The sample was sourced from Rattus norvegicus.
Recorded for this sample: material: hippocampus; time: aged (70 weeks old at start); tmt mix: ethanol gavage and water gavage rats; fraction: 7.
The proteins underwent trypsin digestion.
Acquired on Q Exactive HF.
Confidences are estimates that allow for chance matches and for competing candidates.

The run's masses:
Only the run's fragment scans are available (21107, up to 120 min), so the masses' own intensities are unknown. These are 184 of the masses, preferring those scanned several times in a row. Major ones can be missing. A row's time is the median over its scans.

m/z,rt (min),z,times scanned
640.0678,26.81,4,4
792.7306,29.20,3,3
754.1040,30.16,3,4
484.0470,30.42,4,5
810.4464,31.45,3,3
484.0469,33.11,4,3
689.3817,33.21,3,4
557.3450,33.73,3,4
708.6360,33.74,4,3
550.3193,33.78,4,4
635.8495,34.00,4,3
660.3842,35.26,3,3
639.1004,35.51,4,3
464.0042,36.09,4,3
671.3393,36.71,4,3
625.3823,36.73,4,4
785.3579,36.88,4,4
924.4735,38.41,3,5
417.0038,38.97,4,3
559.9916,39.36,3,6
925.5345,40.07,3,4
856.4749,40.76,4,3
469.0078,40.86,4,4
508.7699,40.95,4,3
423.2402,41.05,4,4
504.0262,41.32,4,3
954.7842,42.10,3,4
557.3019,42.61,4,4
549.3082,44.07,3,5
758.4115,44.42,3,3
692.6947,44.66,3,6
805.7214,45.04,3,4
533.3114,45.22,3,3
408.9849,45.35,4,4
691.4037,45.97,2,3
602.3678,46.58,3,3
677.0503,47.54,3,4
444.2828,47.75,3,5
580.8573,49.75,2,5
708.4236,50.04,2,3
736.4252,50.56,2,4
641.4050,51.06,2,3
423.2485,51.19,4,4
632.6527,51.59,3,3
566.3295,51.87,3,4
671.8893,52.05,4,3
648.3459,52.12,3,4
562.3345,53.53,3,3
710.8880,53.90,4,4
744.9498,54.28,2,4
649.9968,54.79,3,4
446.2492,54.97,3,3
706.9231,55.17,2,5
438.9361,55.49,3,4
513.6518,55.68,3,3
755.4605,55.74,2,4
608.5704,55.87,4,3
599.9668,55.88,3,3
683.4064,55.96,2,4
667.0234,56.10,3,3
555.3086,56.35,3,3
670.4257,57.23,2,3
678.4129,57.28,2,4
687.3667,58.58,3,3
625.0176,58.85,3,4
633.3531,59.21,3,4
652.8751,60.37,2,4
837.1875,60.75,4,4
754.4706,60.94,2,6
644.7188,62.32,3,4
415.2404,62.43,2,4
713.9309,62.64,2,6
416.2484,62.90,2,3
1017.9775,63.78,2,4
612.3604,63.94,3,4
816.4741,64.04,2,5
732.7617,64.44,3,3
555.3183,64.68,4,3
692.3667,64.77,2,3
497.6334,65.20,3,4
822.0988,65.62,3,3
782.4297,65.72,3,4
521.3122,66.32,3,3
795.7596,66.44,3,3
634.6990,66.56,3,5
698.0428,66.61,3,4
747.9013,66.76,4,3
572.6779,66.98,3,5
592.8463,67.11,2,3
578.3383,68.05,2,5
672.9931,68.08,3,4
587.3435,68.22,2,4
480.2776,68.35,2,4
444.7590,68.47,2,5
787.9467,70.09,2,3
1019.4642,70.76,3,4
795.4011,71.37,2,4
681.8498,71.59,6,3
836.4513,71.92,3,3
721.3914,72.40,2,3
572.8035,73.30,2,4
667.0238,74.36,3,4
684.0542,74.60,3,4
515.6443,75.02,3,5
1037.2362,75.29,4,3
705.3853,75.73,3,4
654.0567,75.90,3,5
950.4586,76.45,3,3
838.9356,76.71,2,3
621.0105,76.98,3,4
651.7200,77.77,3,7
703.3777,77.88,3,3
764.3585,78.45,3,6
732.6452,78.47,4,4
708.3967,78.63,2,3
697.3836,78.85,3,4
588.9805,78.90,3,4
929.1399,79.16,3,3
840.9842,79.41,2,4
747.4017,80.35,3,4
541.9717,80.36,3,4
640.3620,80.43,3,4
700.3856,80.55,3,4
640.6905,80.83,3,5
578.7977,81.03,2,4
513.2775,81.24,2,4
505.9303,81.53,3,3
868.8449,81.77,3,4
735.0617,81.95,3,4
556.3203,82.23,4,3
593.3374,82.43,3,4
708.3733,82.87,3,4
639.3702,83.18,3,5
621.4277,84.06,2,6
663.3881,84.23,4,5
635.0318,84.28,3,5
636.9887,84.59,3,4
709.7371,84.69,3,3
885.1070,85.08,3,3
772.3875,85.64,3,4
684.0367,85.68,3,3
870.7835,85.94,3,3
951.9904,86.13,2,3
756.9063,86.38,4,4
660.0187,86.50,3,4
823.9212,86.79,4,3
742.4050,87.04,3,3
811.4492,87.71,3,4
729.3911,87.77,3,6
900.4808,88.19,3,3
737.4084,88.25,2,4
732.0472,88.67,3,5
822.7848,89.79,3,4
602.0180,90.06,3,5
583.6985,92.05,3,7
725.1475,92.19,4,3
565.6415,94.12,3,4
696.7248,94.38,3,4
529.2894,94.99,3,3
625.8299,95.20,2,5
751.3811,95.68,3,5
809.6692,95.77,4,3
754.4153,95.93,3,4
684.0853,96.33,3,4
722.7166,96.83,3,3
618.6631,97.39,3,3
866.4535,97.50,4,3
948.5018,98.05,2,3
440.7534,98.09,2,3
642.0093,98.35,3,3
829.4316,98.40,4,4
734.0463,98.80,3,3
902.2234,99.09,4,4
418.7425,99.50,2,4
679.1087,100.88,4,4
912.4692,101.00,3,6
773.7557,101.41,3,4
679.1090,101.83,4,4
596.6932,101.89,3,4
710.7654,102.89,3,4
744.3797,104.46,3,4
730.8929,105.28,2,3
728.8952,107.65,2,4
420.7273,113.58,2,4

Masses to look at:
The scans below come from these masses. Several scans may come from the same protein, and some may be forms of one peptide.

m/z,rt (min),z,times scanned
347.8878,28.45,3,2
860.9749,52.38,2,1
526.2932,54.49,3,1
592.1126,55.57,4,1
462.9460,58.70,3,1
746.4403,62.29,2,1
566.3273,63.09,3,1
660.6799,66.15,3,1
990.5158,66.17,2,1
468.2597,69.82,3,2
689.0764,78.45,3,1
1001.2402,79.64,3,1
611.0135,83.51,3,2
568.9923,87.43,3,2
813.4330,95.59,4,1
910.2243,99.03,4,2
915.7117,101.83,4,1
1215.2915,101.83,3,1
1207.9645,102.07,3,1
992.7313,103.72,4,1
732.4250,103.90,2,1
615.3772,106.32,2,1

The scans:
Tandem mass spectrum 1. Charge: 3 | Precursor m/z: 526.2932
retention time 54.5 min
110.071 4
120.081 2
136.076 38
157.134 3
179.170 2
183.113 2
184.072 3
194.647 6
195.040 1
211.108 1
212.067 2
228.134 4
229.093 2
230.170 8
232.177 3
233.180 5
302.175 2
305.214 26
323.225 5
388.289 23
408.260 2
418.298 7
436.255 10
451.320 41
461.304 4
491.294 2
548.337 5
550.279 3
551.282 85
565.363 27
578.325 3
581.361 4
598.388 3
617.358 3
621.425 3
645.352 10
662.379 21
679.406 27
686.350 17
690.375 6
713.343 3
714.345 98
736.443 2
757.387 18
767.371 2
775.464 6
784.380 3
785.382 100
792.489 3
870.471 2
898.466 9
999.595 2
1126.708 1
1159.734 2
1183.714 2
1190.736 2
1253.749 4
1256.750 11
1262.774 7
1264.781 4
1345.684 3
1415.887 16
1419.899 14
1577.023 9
Assigned peaks:
  785.382 b4
  714.345 b3
  551.282 b2
  451.320 y1
  136.076 Y immonium
  565.363 y2
  679.406 y3
  305.214 tag ion
  662.379 y3-NH3
  757.387 a4
  686.350 a3
  436.255 b1
  898.466 b5
  775.464 y4-NH3
  548.337 y2-NH3
  228.134 LN internal
  792.489 y4
  408.260 a1
  870.471 a5
  767.371 b4-H2O
  229.093 NN internal
Proposed sequence: [TMTpro]-MDYALNNK[TMTpro]
Chance of being right: 0.99

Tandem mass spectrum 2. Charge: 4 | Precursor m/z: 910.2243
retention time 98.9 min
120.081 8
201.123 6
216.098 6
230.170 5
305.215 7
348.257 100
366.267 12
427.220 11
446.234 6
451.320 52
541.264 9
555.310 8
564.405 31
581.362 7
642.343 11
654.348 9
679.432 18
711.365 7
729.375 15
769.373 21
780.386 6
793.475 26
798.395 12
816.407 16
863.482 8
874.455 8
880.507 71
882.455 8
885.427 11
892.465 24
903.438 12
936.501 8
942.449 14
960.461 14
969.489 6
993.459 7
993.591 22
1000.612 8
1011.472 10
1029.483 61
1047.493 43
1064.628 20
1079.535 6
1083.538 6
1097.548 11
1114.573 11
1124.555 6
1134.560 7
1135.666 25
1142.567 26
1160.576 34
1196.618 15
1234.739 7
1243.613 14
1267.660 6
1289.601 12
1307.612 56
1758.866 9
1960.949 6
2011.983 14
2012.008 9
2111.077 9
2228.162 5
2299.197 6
Assigned peaks:
  880.507 y5
  1029.483 b8-H2O
  1307.612 b10
  451.320 y1
  1047.493 b8
  1160.576 b9
  564.405 y2
  1142.567 b9-H2O
  793.475 y4
  1135.666 y8
  993.591 y6
  1064.628 y7
  679.432 y3
  816.407 b5
  729.375 b4
  2011.983 b17-CH4SO
  1243.613 b10-CH4SO
  960.461 b7
  942.449 b7-H2O
  903.438 b6
  1289.601 b10-H2O
  798.395 b5-H2O
  642.343 b3
  427.220 PSLE internal
  885.427 b6-H2O
  541.264 PSLEN internal
  654.348 PSLENL internal
  863.482 y5-NH3
  555.310 b2
  1234.739 y9
  711.365 b4-H2O
  305.215 tag ion
  1960.949 b16
  216.098 SQ internal
  201.123 SL internal
Proposed sequence: [TMTpro]-SYSSSSGSLM[Oxidation]PSLENLDLSQVAAISNDLK[TMTpro]
Chance of being right: 0.99

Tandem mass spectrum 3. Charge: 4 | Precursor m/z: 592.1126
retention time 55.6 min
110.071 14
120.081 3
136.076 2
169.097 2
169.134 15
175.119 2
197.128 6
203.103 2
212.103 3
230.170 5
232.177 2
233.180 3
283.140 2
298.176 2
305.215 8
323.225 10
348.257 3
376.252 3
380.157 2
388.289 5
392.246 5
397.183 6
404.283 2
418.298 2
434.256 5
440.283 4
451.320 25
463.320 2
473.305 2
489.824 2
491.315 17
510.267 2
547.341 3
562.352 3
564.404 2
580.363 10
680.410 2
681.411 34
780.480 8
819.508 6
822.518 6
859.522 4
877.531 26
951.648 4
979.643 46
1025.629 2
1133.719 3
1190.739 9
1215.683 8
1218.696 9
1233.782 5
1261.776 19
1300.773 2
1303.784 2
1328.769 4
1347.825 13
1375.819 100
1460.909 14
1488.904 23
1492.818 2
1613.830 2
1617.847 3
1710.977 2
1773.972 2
Assigned peaks:
  1375.819 b8
  979.643 b3
  681.411 y3
  877.531 y5
  451.320 y1
  1488.904 b9
  1261.776 b7
  169.134 PV-CO internal
  1460.909 a9
  1347.825 a8
  580.363 y2
  1190.739 b6
  780.480 y4
  1215.683 y9-NH3
  305.215 tag ion
  197.128 PV internal
  397.183 PGGAN internal
  1233.782 a7
  434.256 b1
  951.648 a3
  859.522 y5-H2O
  547.341 b2
  1133.719 b5
  562.352 y2-H2O
  212.103 PGG internal
  298.176 PVT internal
  283.140 PGGA internal
  510.267 PGGANI internal
Proposed sequence: [TMTpro]-ELK[TMTpro]PGGANIPVTEK[TMTpro]
Chance of being right: 0.99

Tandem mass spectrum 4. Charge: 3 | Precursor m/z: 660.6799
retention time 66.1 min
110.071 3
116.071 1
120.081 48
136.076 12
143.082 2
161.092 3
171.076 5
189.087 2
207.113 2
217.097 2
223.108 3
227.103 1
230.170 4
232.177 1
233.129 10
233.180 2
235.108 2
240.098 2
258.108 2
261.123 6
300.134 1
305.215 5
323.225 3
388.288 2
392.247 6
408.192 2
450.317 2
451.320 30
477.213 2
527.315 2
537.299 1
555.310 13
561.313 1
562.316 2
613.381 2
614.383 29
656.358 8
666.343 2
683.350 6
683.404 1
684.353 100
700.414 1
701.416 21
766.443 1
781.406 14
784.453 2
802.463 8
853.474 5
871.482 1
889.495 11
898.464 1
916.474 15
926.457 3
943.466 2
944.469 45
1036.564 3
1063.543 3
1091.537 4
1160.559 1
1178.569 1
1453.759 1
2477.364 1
Assigned peaks:
  684.353 b3
  120.081 F immonium
  944.469 b5
  451.320 y1
  614.383 y2
  701.416 y3
  916.474 a5
  781.406 b4
  555.310 b2
  136.076 Y immonium
  889.495 y5
  233.129 PY-CO internal
  802.463 y4
  656.358 a3
  392.247 b1
  261.123 PY internal
  171.076 ST-H2O internal
  305.215 tag ion
  1091.537 b6
  1036.564 y6
  1063.543 a6
  161.092 ST-CO internal
  926.457 b5-H2O
  666.343 b3-H2O
  235.108 FS internal
  527.315 a2
  784.453 y4-H2O
  189.087 ST internal
  408.192 PYF internal
  217.097 FS-H2O internal
  207.113 FS-CO internal
  1160.559 b7-H2O
  537.299 b2-H2O
  683.404 y3-H2O
  871.482 y5-H2O
  1178.569 b7
  227.103 EP internal
Proposed sequence: [TMTpro]-SYEPYFSTSYK[TMTpro]
Chance of being right: 0.99

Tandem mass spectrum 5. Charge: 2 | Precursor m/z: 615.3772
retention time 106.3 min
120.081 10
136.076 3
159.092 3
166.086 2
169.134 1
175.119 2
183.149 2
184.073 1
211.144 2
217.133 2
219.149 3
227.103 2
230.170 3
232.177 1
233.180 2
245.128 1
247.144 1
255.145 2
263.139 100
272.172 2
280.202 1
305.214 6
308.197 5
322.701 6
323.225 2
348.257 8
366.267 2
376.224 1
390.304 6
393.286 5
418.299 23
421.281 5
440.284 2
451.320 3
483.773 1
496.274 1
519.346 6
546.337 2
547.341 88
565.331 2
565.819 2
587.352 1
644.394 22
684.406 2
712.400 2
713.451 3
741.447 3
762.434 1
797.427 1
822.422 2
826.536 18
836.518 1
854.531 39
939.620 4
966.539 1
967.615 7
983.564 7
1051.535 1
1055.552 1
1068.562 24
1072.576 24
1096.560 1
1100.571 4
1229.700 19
Assigned peaks:
  263.139 y2
  547.341 b2
  854.531 b5
  418.299 b1
  644.394 b3
  826.536 a5
  120.081 F immonium
  967.615 b6
  519.346 a2
  390.304 a1
  305.214 tag ion
  308.197 PPL internal
  421.281 PPLI internal
  939.620 a6
  741.447 b4
  713.451 a4
  211.144 PL internal
  183.149 PL-CO internal
  227.103 EP internal
  166.086 y1
  245.128 y2-H2O
  836.518 b5-H2O
  376.224 y3
Proposed sequence: [TMTpro]-LEPPLIPF
Chance of being right: 0.99

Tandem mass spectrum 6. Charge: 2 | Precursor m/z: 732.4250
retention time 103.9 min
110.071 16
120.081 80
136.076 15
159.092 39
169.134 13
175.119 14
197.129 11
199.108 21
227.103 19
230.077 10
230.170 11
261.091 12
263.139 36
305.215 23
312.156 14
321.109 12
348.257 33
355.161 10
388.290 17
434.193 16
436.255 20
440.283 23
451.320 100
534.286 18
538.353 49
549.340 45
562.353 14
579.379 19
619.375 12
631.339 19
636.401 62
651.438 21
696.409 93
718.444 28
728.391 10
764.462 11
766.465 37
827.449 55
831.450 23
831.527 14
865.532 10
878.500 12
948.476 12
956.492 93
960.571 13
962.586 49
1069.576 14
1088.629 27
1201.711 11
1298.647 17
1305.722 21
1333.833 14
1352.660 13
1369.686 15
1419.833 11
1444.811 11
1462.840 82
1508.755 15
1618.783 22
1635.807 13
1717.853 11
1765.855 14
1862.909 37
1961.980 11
Assigned peaks:
  120.081 F immonium
  263.139 y2
  718.444 b5
  1088.629 b8
  305.215 tag ion
  831.527 b6
  960.571 b7
  619.375 b4
  1201.711 b9
Proposed sequence: [TMTpro]-LGGSVLEQIPF
Chance of being right: 0.80
Next best: something unlisted [0.20]

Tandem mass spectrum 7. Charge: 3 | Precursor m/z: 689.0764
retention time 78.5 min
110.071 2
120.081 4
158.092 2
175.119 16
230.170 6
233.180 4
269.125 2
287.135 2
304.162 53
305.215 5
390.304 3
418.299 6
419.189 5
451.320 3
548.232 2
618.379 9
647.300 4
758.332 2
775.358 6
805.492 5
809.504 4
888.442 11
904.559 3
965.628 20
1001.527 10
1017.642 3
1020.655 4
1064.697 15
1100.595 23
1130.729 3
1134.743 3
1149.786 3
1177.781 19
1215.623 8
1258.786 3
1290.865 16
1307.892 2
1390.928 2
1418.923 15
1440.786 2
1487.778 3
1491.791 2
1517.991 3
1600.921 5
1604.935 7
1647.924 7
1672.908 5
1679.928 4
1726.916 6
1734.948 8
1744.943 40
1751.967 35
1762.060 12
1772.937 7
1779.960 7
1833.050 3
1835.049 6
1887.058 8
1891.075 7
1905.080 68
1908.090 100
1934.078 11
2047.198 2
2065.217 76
Assigned peaks:
  2065.217 precursor
  304.162 y2
  1100.595 y9
  965.628 b3
  1177.781 b5
  175.119 y1
  1290.865 b6
  1418.923 b7
  1064.697 b4
  1762.060 b10
  888.442 y7
  1001.527 y8
  1215.623 y10
  1647.924 y11
  775.358 y6
  418.299 b1
  419.189 y3
  305.215 tag ion
  647.300 y5
  1517.991 b8
  1149.786 a5
  390.304 a1
  287.135 y2-NH3
  1390.928 a7
  758.332 y6-NH3
  548.232 y4
  158.092 y1-NH3
Proposed sequence: [TMTpro]-LK[TMTpro]DVLLQVEDER
Chance of being right: 0.99

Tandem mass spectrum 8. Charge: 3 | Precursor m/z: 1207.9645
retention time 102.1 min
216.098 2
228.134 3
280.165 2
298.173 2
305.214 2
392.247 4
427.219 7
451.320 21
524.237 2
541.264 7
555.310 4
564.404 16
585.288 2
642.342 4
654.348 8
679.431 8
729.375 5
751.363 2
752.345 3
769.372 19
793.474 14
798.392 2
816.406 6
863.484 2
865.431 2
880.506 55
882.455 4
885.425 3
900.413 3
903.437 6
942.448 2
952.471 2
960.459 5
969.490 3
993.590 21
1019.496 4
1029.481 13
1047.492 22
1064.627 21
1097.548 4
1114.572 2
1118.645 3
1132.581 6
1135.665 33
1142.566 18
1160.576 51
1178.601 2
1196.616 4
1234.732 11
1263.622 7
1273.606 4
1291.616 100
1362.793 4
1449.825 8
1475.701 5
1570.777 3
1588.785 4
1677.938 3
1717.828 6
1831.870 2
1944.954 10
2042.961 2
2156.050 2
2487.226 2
Against scan 2, this peptide measures about 16.00 Da lighter. The peaks in common include scan 2's y2, y3, y4, y5, y6, y7, y8 and y9. Shifted by that mass: that scan's b10 to 1291.616, b16 to 1944.954.
Assigned peaks:
  1291.616 b10
  880.506 y5
  1160.576 b9
  1135.665 y8
  1047.492 b8
  1064.627 y7
  993.590 y6
  451.320 y1
  1142.566 b9-H2O
  564.404 y2
  793.474 y4
  1029.481 b8-H2O
  1234.732 y9
  1944.954 b16
  679.431 y3
  654.348 PSLENL internal
  1449.825 y11
  1263.622 a10
  541.264 PSLEN internal
  427.219 PSLE internal
  903.437 b6
  816.406 b5
  1717.828 b14
  1132.581 a9
  960.459 b7
  729.375 b4
  1475.701 b12
  1273.606 b10-H2O
  1588.785 b13
  642.342 b3
  1362.793 y10
  1019.496 a8
  555.310 b2
  392.247 b1
  1570.777 b13-H2O
  228.134 NL internal
  1677.938 y13
  885.425 b6-H2O
  1118.645 y8-NH3
  216.098 SQ internal
  1831.870 b15
  305.214 tag ion
  942.448 b7-H2O
  2487.226 b21
  863.484 y5-NH3
  2156.050 b18-NH3
  2042.961 b17-NH3
  798.392 b5-H2O
Proposed sequence: [TMTpro]-SYSSSSGSLMPSLENLDLSQVAAISNDLK[TMTpro]
Chance of being right: 0.99

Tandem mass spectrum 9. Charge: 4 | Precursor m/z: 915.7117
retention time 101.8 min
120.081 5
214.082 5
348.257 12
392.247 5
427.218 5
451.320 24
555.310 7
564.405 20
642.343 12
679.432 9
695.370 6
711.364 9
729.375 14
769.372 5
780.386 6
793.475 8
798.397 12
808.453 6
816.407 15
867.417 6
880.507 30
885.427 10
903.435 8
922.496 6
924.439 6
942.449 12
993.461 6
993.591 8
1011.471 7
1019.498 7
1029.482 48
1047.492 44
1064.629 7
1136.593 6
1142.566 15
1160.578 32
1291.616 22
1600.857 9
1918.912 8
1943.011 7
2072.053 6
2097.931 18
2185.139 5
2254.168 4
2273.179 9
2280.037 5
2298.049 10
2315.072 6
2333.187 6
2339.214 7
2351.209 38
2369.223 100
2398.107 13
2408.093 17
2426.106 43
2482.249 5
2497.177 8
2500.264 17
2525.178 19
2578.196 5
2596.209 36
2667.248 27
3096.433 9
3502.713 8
Compared with scan 8, the neutral mass is about 37.95 Da heavier. Recurring here: scan 8's b10, y1, y2, y3, y4, y5, y6 and y7. Shifted by that mass: that scan's b21 to 2525.178.
Assigned peaks:
  2369.223 y19
  1029.482 b8-H2O
  1047.492 b8
  2426.106 b20
  2351.209 y19-H2O
  2596.209 b22
  1160.578 b9
  880.507 y5
  2667.248 b23
  451.320 y1
  1291.616 b10
  564.405 y2
  2525.178 b21
  2097.931 b17
  2500.264 y20
  2408.093 b20-H2O
  816.407 b5
  1142.566 b9-H2O
  729.375 b4
  2398.107 a20
  798.397 b5-H2O
  942.449 b7-H2O
  642.343 b3
  885.427 b6-H2O
  2298.049 b19
  711.364 b4-H2O
  3096.433 b27
  679.432 y3
  993.591 y6
  2497.177 a21
  793.475 y4
  903.435 b6
  555.310 b2
  1019.498 a8
  1064.629 y7
  1136.593 y18++
  2072.053 y16
  2482.249 y20-H2O
  2280.037 b19-H2O
  2185.139 y17
  392.247 b1
  2578.196 b22-H2O
  2254.168 y18-H2O
Proposed sequence: [TMTpro]-SYSSSSGSLMPSLENLDLSQVAAISNDLK[TMTpro] with a calcium ion in place of two protons (+37.947 Da); the site is not settled
Chance of being right: 0.90

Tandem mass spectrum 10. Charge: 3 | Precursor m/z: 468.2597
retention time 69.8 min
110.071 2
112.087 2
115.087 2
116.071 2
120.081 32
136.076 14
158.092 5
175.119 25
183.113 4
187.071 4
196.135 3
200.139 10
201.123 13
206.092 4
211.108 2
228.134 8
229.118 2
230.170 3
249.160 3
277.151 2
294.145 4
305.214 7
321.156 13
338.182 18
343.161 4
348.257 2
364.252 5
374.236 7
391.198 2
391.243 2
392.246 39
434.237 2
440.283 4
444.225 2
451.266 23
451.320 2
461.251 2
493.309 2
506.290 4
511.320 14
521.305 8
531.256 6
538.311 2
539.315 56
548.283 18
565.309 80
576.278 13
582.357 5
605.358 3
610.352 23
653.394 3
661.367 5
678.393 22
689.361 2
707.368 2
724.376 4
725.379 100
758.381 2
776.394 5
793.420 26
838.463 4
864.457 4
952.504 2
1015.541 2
Assigned peaks:
  725.379 b4
  565.309 y4
  539.315 b2
  392.246 b1
  120.081 F immonium
  793.420 y6
  175.119 y1
  451.266 y3
  610.352 b3
  678.393 y5
  338.182 y2
  548.283 y4-NH3
  136.076 Y immonium
  511.320 a2
  321.156 y2-NH3
  201.123 DI-CO internal
  200.139 IN-CO internal
  521.305 b2-H2O
  228.134 IN internal
  305.214 tag ion
  776.394 y6-NH3
  158.092 y1-NH3
  661.367 y5-NH3
  582.357 a3
  364.252 a1
  864.457 y7
  187.071 AD internal
  343.161 DIN internal
  838.463 b5
  952.504 b6
  434.237 y3-NH3
  229.118 DI internal
  112.087 R-NH3 immonium
  391.198 NLY internal
  707.368 b4-H2O
Proposed sequence: [TMTpro]-SFADINLYR
Chance of being right: 0.99

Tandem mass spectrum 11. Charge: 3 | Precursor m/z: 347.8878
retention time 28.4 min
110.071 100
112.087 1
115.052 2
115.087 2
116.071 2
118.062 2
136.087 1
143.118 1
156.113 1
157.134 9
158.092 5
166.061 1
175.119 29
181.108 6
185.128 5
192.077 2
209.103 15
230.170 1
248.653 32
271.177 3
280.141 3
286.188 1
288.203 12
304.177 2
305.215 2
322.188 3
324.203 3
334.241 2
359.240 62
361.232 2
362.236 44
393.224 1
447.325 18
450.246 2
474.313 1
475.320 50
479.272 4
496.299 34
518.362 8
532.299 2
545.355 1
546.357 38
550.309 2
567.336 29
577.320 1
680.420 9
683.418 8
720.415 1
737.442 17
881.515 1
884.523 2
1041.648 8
Assigned peaks:
  110.071 H immonium
  359.240 y3
  475.320 b2
  362.236 b1
  546.357 b3
  496.299 y4
  248.653 y4++
  175.119 y1
  567.336 y5
  447.325 a2
  209.103 AH internal
  288.203 y2
  157.134 LA-CO internal
  680.420 y6
  1041.648 precursor
  518.362 a3
  683.418 b4
  181.108 AH-CO internal
  158.092 y1-NH3
  185.128 LA internal
  479.272 y4-NH3
  271.177 y2-NH3
  280.141 AHA internal
  322.188 LAH internal
  305.215 tag ion
  334.241 a1
  550.309 y5-NH3
  393.224 LAHA internal
  112.087 R-NH3 immonium
Proposed sequence: [TMTpro]-GLAHAIR
Chance of being right: 0.99

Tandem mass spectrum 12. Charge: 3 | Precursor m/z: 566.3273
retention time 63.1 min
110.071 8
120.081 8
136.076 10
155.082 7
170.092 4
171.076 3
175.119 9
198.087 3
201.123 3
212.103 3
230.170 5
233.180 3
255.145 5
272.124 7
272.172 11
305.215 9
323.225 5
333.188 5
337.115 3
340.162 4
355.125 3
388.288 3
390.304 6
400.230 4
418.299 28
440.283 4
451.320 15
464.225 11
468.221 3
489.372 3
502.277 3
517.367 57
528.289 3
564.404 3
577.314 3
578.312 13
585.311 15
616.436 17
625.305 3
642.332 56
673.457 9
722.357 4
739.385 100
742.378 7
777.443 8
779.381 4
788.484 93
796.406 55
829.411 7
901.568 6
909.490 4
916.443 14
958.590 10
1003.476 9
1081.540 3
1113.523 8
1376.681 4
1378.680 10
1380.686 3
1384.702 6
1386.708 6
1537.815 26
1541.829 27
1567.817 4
Assigned peaks:
  739.385 y7
  788.484 b5
  517.367 b2
  642.332 y6
  796.406 y8
  418.299 b1
  616.436 b3
  585.311 y5
  272.172 y2
  958.590 b7
  673.457 b4
  305.215 tag ion
  175.119 y1
  155.082 GP internal
  272.124 VGD internal
  901.568 b6
  390.304 a1
  255.145 y2-NH3
  400.230 y3
  722.357 y7-NH3
  909.490 y9
  340.162 PGGQ internal
  779.381 y8-NH3
  528.289 y4
  468.221 PGGQQ internal
  1081.540 y11
  212.103 GPG internal
  625.305 y6-NH3
  489.372 a2
Proposed sequence: [TMTpro]-LVVGDLGPGGQQPR
Chance of being right: 0.99

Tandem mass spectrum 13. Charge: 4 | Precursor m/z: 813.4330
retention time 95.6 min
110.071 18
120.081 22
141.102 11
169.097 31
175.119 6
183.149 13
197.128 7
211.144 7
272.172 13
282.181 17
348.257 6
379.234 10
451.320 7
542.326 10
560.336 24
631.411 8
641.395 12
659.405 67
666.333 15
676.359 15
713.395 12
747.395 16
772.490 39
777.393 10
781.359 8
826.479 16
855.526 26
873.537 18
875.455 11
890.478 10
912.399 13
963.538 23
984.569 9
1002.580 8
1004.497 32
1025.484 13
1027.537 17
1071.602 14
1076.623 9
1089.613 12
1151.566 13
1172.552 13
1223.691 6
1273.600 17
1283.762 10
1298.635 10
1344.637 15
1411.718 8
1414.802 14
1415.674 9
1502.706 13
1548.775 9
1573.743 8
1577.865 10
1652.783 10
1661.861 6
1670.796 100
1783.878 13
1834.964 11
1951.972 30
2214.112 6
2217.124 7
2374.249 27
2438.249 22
Assigned peaks:
  1670.796 y15
  659.405 b4
  772.490 b5
  169.097 PA internal
  1951.972 y18
  855.526 b6-H2O
  560.336 b3
  120.081 F immonium
  873.537 b6
  110.071 H immonium
  1273.600 y10
  282.181 LPA internal
  666.333 y5
  1344.637 y11
  1071.602 b8-H2O
  272.172 y2
  1172.552 y9
  1783.878 y16
  1502.706 y13
  912.399 y7
  183.149 PL-CO internal
  1025.484 y8
  641.395 b4-H2O
  1089.613 b8
  141.102 PA-CO internal
  379.234 PLPA internal
  542.326 b3-H2O
  1652.783 y15-H2O
  1415.674 y12
  984.569 b7-H2O
  631.411 a4
  781.359 y6
  1002.580 b7
  1573.743 y14
  211.144 PL internal
  175.119 y1
Proposed sequence: [TMTpro]-GPTVLTESPLPALPASAATFLMDQHEPR
Chance of being right: 0.99

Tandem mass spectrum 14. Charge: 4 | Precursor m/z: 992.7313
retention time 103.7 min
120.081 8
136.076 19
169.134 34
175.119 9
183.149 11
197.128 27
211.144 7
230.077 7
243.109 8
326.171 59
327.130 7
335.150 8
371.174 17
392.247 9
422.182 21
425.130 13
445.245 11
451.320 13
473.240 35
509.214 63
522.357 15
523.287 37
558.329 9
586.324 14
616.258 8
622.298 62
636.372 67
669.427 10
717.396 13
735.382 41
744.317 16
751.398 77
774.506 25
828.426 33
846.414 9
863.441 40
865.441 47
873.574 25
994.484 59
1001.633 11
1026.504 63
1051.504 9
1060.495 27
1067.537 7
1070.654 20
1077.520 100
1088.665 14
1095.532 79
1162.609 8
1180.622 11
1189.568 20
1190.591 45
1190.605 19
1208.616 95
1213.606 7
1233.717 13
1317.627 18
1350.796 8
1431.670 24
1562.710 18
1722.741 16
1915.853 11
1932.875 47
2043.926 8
Assigned peaks:
  1077.520 b7-H2O
  1208.616 b8
  1095.532 b7
  751.398 b4
  636.372 b3
  509.214 y4
  1026.504 y8
  622.298 y5
  326.171 PVE internal
  994.484 b6
  865.441 b5
  1932.875 y15
  735.382 y6
  863.441 y7
  523.287 b2
  473.240 PVEF internal
  169.134 PV-CO internal
  197.128 PV internal
  1431.670 y11
  422.182 y3
  1189.568 y9
  136.076 Y immonium
  1190.605 b8-H2O
  1317.627 y10
  1562.710 y12
  371.174 PLC[Carbamidomethyl] internal
  1722.741 y13
  744.317 PLC[Carbamidomethyl]MNQ internal
  586.324 PVEFL internal
  1180.622 a8
  1915.853 y15-NH3
  183.149 LP-CO internal
  392.247 b1
  175.119 y1
  846.414 y7-NH3
  616.258 PLC[Carbamidomethyl]MN internal
  243.109 NQ internal
  2043.926 y16-NH3
  335.150 y2
  120.081 F immonium
  230.077 DN internal
  211.144 LP internal
  1067.537 a7
Proposed sequence: [TMTpro]-SMIDNETLPVEFLGGQPLC[Carbamidomethyl]MNQYYQILSSC[Carbamidomethyl]R
Chance of being right: 0.99

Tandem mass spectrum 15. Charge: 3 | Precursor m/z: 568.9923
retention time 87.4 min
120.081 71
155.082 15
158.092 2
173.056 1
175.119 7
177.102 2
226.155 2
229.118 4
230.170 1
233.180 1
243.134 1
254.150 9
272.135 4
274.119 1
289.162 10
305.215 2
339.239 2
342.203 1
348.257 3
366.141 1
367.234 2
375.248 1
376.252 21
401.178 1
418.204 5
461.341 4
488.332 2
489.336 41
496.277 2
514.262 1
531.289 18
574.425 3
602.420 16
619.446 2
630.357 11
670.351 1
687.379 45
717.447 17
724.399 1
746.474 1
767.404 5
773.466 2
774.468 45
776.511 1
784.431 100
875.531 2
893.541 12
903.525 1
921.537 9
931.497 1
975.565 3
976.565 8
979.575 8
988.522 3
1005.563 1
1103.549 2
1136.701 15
Assigned peaks:
  784.431 y7
  120.081 F immonium
  687.379 y6
  774.468 b5
  489.336 b2
  376.252 b1
  531.289 y4
  717.447 b4
  602.420 b3
  155.082 PG internal
  893.541 a6
  630.357 y5
  289.162 y2
  254.150 PGV internal
  921.537 b6
  175.119 y1
  418.204 y3
  767.404 y7-NH3
  461.341 a2
  272.135 y2-NH3
  229.118 ID internal
  348.257 a1
  988.522 y9
  574.425 a3
  305.215 tag ion
  1103.549 y10
  158.092 y1-NH3
  496.277 PGVLE internal
  367.234 PGVL internal
  514.262 y4-NH3
  342.203 LID internal
  173.056 DG internal
  243.134 LE internal
  670.351 y6-NH3
  401.178 y3-NH3
  931.497 y8
  903.525 b6-H2O
  746.474 a5
Proposed sequence: [TMTpro]-ALIDGFPGVLENR
Chance of being right: 0.99

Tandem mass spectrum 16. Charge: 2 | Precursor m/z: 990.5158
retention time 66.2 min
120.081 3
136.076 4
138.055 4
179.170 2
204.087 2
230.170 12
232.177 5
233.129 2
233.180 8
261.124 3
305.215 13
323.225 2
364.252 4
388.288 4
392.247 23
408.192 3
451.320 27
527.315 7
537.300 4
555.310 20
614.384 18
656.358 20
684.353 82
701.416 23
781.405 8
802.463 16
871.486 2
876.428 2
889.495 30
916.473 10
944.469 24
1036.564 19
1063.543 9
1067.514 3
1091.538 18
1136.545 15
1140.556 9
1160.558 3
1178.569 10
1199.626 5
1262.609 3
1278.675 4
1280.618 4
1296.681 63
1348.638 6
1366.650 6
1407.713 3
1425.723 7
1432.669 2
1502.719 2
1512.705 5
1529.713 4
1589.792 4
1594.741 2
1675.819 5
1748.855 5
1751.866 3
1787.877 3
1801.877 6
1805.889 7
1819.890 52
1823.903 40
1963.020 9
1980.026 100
The same neutral mass as scan 4, in a different charge state and at about the same time. Recurring here: that scan's b6, b7, y1, y2, y3, y4, y5 and y6.
Assigned peaks:
  1980.026 precursor
  684.353 b3
  1296.681 y8
  889.495 y5
  451.320 y1
  944.469 b5
  701.416 y3
  392.247 b1
  656.358 a3
  555.310 b2
  1036.564 y6
  614.384 y2
  1091.538 b6
  802.463 y4
  305.215 tag ion
  916.473 a5
  1178.569 b7
  1063.543 a6
  781.405 b4
  527.315 a2
  1425.723 y9
  1366.650 b9
  1348.638 b9-H2O
  1199.626 y7
  136.076 Y immonium
  1529.713 b10
  364.252 a1
  1278.675 y8-H2O
  537.300 b2-H2O
  1160.558 b7-H2O
  261.124 PY internal
  1407.713 y9-H2O
  120.081 F immonium
  408.192 PYF internal
  233.129 PY-CO internal
  871.486 y5-H2O
Proposed sequence: [TMTpro]-SYEPYFSTSYK[TMTpro]
Chance of being right: 0.99

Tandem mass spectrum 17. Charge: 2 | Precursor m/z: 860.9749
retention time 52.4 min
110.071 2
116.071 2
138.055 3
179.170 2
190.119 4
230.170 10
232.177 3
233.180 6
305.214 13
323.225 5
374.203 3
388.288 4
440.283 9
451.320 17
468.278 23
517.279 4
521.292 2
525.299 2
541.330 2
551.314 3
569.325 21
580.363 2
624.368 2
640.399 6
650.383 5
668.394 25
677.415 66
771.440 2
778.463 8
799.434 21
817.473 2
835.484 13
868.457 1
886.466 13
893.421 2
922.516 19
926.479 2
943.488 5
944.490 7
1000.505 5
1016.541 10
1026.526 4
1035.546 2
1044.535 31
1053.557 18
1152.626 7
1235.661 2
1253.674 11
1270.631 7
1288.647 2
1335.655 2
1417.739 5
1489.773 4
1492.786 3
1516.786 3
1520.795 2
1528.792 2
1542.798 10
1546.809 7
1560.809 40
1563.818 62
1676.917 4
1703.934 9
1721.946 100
Assigned peaks:
  677.415 y3
  1044.535 b7
  668.394 b3
  468.278 b1
  569.325 b2
  799.434 b4
  922.516 y6
  1053.557 y7
  451.320 y1
  835.484 y5
  886.466 b5
  305.214 tag ion
  1253.674 y9
  1016.541 a7
  440.283 a1
  778.463 y4
  1152.626 y8
  1270.631 b9
  640.399 a3
  943.488 b6
  650.383 b3-H2O
  1026.526 b7-H2O
  551.314 b2-H2O
  771.440 a4
  1035.546 y7-H2O
  1235.661 y9-H2O
  580.363 y2
  541.330 a2
  817.473 y5-H2O
  868.457 b5-H2O
Proposed sequence: [TMTpro]-YTVMSGTPEK[TMTpro]
Chance of being right: 0.99

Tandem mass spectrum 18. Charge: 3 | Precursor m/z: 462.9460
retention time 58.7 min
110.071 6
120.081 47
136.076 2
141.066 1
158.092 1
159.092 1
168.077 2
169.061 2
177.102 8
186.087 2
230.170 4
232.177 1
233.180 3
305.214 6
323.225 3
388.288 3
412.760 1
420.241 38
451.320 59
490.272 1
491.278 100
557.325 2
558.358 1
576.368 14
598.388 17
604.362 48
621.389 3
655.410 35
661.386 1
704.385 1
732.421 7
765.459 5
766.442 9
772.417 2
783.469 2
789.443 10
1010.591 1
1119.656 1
Assigned peaks:
  491.278 b2
  451.320 y1
  604.362 b3
  120.081 F immonium
  420.241 b1
  655.410 y3
  598.388 y2
  576.368 a3
  789.443 b5
  766.442 y4-NH3
  732.421 b4
  305.214 tag ion
  765.459 y4-H2O
  186.087 QG internal
  772.417 b5-NH3
  783.469 y4
  158.092 QG-CO internal
Proposed sequence: [TMTpro]-DALQGFK[TMTpro]
Chance of being right: 0.99

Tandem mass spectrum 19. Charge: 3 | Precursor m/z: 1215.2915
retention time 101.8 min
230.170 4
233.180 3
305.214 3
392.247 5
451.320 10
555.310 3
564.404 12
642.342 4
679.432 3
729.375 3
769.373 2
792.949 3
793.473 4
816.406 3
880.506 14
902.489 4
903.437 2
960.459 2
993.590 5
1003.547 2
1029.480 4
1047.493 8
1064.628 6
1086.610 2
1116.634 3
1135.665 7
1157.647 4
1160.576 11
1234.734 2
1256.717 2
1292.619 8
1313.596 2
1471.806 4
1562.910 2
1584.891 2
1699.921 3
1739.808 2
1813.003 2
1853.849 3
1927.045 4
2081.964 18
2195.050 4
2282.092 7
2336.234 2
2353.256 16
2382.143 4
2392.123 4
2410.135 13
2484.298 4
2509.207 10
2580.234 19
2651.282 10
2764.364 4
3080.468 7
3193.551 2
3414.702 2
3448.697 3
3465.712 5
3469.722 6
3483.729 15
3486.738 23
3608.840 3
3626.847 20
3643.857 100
Compared with scan 8, this peptide measures about 21.98 Da heavier. Shared peaks include scan 8's y2, y3, y4, y5, y6, y7, y8 and y9. Shifted by that mass: that scan's b21 to 2509.207, y13 to 1699.921.
Assigned peaks:
  3643.857 precursor
  2580.234 b22
  2081.964 b17
  2353.256 y19
  880.506 y5
  2410.135 b20
  564.404 y2
  1160.576 b9
  2651.282 b23
  2509.207 b21
  451.320 y1
  1047.493 b8
  1135.665 y8
  3080.468 b27
  2282.092 b19
  1064.628 y7
  993.590 y6
  392.247 b1
  1029.480 b8-H2O
  2764.364 b24
  2392.123 b20-H2O
  2195.050 b18
  2382.143 a20
  2484.298 y20
  642.342 b3
  793.473 y4
  1927.045 y15
  555.310 b2
  679.432 y3
  305.214 tag ion
  729.375 b4
  816.406 b5
  1699.921 y13
  960.459 b7
  1234.734 y9
  903.437 b6
  2336.234 y19-NH3
  1562.910 y12
  1813.003 y14
  3193.551 b28
Proposed sequence: [TMTpro]-SYSSSSGSLMPSLENLDLSQVAAISNDLK[TMTpro] and a sodium ion in place of a proton (+21.982 Da), position not fixed by the fragments
Chance of being right: 0.90

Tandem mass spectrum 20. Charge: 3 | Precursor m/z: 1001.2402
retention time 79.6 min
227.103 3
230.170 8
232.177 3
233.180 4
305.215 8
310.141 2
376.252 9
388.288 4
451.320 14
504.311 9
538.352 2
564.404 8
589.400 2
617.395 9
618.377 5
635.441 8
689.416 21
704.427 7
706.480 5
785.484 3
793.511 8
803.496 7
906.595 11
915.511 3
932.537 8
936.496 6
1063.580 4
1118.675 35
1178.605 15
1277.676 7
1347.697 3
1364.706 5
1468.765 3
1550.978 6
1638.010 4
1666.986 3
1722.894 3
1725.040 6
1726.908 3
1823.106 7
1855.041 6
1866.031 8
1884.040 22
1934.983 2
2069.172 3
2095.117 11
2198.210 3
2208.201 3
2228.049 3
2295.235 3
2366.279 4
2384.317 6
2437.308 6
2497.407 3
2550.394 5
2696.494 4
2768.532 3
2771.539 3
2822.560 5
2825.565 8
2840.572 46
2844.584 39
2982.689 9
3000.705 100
Assigned peaks:
  1118.675 y8
  1884.040 b12
  1178.605 b8
  451.320 y1
  906.595 y6
  504.311 b2
  376.252 b1
  617.395 b3
  1866.031 b12-H2O
  793.511 y5
  932.537 b6
  564.404 y2
  635.441 y3
  305.215 tag ion
  704.427 b4
  1277.676 b9
  803.496 b5
  1725.040 y11
  1550.978 y9
  706.480 y4
  1364.706 b10
  1638.010 y10
  1063.580 b7
  915.511 b6-NH3
  785.484 b5-H2O
  589.400 a3
Proposed sequence: [TMTpro]-AQISVEMDVSSK[TMTpro]PDLSAALK[TMTpro]
Chance of being right: 0.99

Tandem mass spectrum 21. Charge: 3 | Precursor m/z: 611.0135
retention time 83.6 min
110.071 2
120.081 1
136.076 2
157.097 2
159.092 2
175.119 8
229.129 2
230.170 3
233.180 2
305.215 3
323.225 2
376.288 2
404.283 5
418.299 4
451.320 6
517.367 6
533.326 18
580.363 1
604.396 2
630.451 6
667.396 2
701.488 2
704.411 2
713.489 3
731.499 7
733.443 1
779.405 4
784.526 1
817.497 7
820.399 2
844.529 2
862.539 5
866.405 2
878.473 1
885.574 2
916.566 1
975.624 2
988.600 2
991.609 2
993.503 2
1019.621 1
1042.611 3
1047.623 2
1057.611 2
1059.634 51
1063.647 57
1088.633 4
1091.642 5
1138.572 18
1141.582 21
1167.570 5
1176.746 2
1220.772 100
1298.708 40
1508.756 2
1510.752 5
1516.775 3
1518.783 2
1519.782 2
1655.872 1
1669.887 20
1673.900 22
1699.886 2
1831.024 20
Assigned peaks: none made
Proposed sequence: none found

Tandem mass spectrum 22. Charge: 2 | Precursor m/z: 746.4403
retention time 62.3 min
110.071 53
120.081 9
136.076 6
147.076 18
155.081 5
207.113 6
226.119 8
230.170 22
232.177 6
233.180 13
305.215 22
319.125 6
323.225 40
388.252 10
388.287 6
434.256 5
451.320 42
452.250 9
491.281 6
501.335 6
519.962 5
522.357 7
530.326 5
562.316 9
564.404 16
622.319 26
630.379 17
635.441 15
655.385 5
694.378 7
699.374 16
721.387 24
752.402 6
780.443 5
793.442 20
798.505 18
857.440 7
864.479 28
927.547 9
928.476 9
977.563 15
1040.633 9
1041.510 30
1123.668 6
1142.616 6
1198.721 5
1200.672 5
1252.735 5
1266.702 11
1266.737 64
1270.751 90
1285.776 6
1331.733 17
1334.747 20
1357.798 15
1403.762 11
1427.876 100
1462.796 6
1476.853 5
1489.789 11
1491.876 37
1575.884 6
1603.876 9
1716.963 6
Assigned peaks:
  451.320 y1
  1491.876 precursor
  864.479 b5-CH4SO
  305.215 tag ion
  793.442 b4-CH4SO
  798.505 y4
  630.379 b3-CH4SO
  564.404 y2
  977.563 b6-CH4SO
  635.441 y3
  927.547 y5
  928.476 b5
  1040.633 y6
  452.250 b1
  694.378 b3
  857.440 b4
  136.076 Y immonium
  501.335 b2-CH4SO
Proposed sequence: [TMTpro]-M[Oxidation]LEYALK[TMTpro]
Chance of being right: 0.90

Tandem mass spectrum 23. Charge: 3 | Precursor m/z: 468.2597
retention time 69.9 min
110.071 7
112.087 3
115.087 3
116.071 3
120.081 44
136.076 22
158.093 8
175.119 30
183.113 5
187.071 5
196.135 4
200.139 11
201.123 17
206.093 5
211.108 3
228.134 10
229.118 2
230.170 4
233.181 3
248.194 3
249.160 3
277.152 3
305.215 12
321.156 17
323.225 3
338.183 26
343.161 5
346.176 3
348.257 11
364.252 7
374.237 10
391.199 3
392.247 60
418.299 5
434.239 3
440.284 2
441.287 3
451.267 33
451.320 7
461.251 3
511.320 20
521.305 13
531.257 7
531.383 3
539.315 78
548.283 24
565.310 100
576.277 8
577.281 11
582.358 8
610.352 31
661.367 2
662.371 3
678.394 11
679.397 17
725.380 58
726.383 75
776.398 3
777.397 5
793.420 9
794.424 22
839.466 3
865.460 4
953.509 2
Same precursor as scan 10 and at about the same time. Shared peaks include that scan's b3, b4, y1, y2, y3, y4, y5 and y6.
Assigned peaks:
  565.310 y4
  539.315 b2
  392.247 b1
  725.380 b4
  120.081 F immonium
  451.267 y3
  610.352 b3
  175.119 y1
  338.183 y2
  548.283 y4-NH3
  136.076 Y immonium
  511.320 a2
  321.156 y2-NH3
  201.123 DI-CO internal
  521.305 b2-H2O
  305.215 tag ion
  200.139 IN-CO internal
  678.394 y5
  228.134 IN internal
  793.420 y6
  158.093 y1-NH3
  582.358 a3
  364.252 a1
  343.161 DIN internal
  187.071 AD internal
  391.199 NLY internal
  112.087 R-NH3 immonium
  434.239 y3-NH3
  776.398 y6-NH3
  229.118 DI internal
  661.367 y5-NH3
Proposed sequence: [TMTpro]-SFADINLYR
Chance of being right: 0.99

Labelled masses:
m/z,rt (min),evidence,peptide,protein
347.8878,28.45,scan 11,[TMTpro]-GLAHAIR,Gstm7 (or a close relative)
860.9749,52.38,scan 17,[TMTpro]-YTVMSGTPEK[TMTpro],Rapgef4
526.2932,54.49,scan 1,[TMTpro]-MDYALNNK[TMTpro],Rapgef4
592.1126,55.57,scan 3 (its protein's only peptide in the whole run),[TMTpro]-ELK[TMTpro]PGGANIPVTEK[TMTpro],Hecw2 (rests on one peptide)
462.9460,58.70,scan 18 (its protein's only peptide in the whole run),[TMTpro]-DALQGFK[TMTpro],Snrpa (rests on one peptide)
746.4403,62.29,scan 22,[TMTpro]-M[Oxidation]LEYALK[TMTpro],Strn4 (or a close relative)
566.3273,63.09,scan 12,[TMTpro]-LVVGDLGPGGQQPR,Bbs1
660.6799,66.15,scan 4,[TMTpro]-SYEPYFSTSYK[TMTpro],Nefl
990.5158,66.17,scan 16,[TMTpro]-SYEPYFSTSYK[TMTpro],Nefl
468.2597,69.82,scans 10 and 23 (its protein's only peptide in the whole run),[TMTpro]-SFADINLYR,Nras (rests on one peptide)
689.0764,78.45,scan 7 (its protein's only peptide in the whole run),[TMTpro]-LK[TMTpro]DVLLQVEDER,Myh9 (rests on one peptide)
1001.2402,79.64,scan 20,[TMTpro]-AQISVEMDVSSK[TMTpro]PDLSAALK[TMTpro],Nefl
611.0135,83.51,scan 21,not assigned,-
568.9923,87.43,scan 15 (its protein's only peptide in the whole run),[TMTpro]-ALIDGFPGVLENR,Clvs1 (rests on one peptide)
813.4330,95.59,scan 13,[TMTpro]-GPTVLTESPLPALPASAATFLMDQHEPR,Bbs1
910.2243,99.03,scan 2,[TMTpro]-SYSSSSGSLM[Oxidation]PSLENLDLSQVAAISNDLK[TMTpro],Nefl
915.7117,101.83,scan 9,[TMTpro]-SYSSSSGSLMPSLENLDLSQVAAISNDLK[TMTpro] with a calcium ion in place of two protons (+37.947 Da) (unlocalised),Nefl
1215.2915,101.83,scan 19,[TMTpro]-SYSSSSGSLMPSLENLDLSQVAAISNDLK[TMTpro] with a sodium ion in place of a proton (+21.982 Da) (unlocalised),Nefl
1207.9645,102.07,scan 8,[TMTpro]-SYSSSSGSLMPSLENLDLSQVAAISNDLK[TMTpro],Nefl
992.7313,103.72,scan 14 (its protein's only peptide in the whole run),[TMTpro]-SMIDNETLPVEFLGGQPLC[Carbamidomethyl]MNQYYQILSSC[Carbamidomethyl]R,Crat (rests on one peptide)
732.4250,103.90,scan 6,[TMTpro]-LGGSVLEQIPF (uncertain),"Strn4, if the peptide is right"
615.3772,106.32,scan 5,[TMTpro]-LEPPLIPF,Rapgef4

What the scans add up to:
- Scans 1, 5 and 17: 3 peptides of Rap guanine nucleotide exchange factor 4 (Rapgef4, D3KR63). These scans cover residues 498-507, 567-574 and 916-923 of its 1011 residues.
- Scans 2, 4, 8, 9, 16, 19 and 20: 3 peptides of Neurofilament light polypeptide (Nefl, P19527). These scans cover residues 5-15, 56-84 and 241-260 of its 542 residues.
- Scans 12 and 13: 2 peptides of BBSome complex member BBS1 (Bbs1, A6HZ05). These scans cover residues 55-68 and 74-101 of its 594 residues.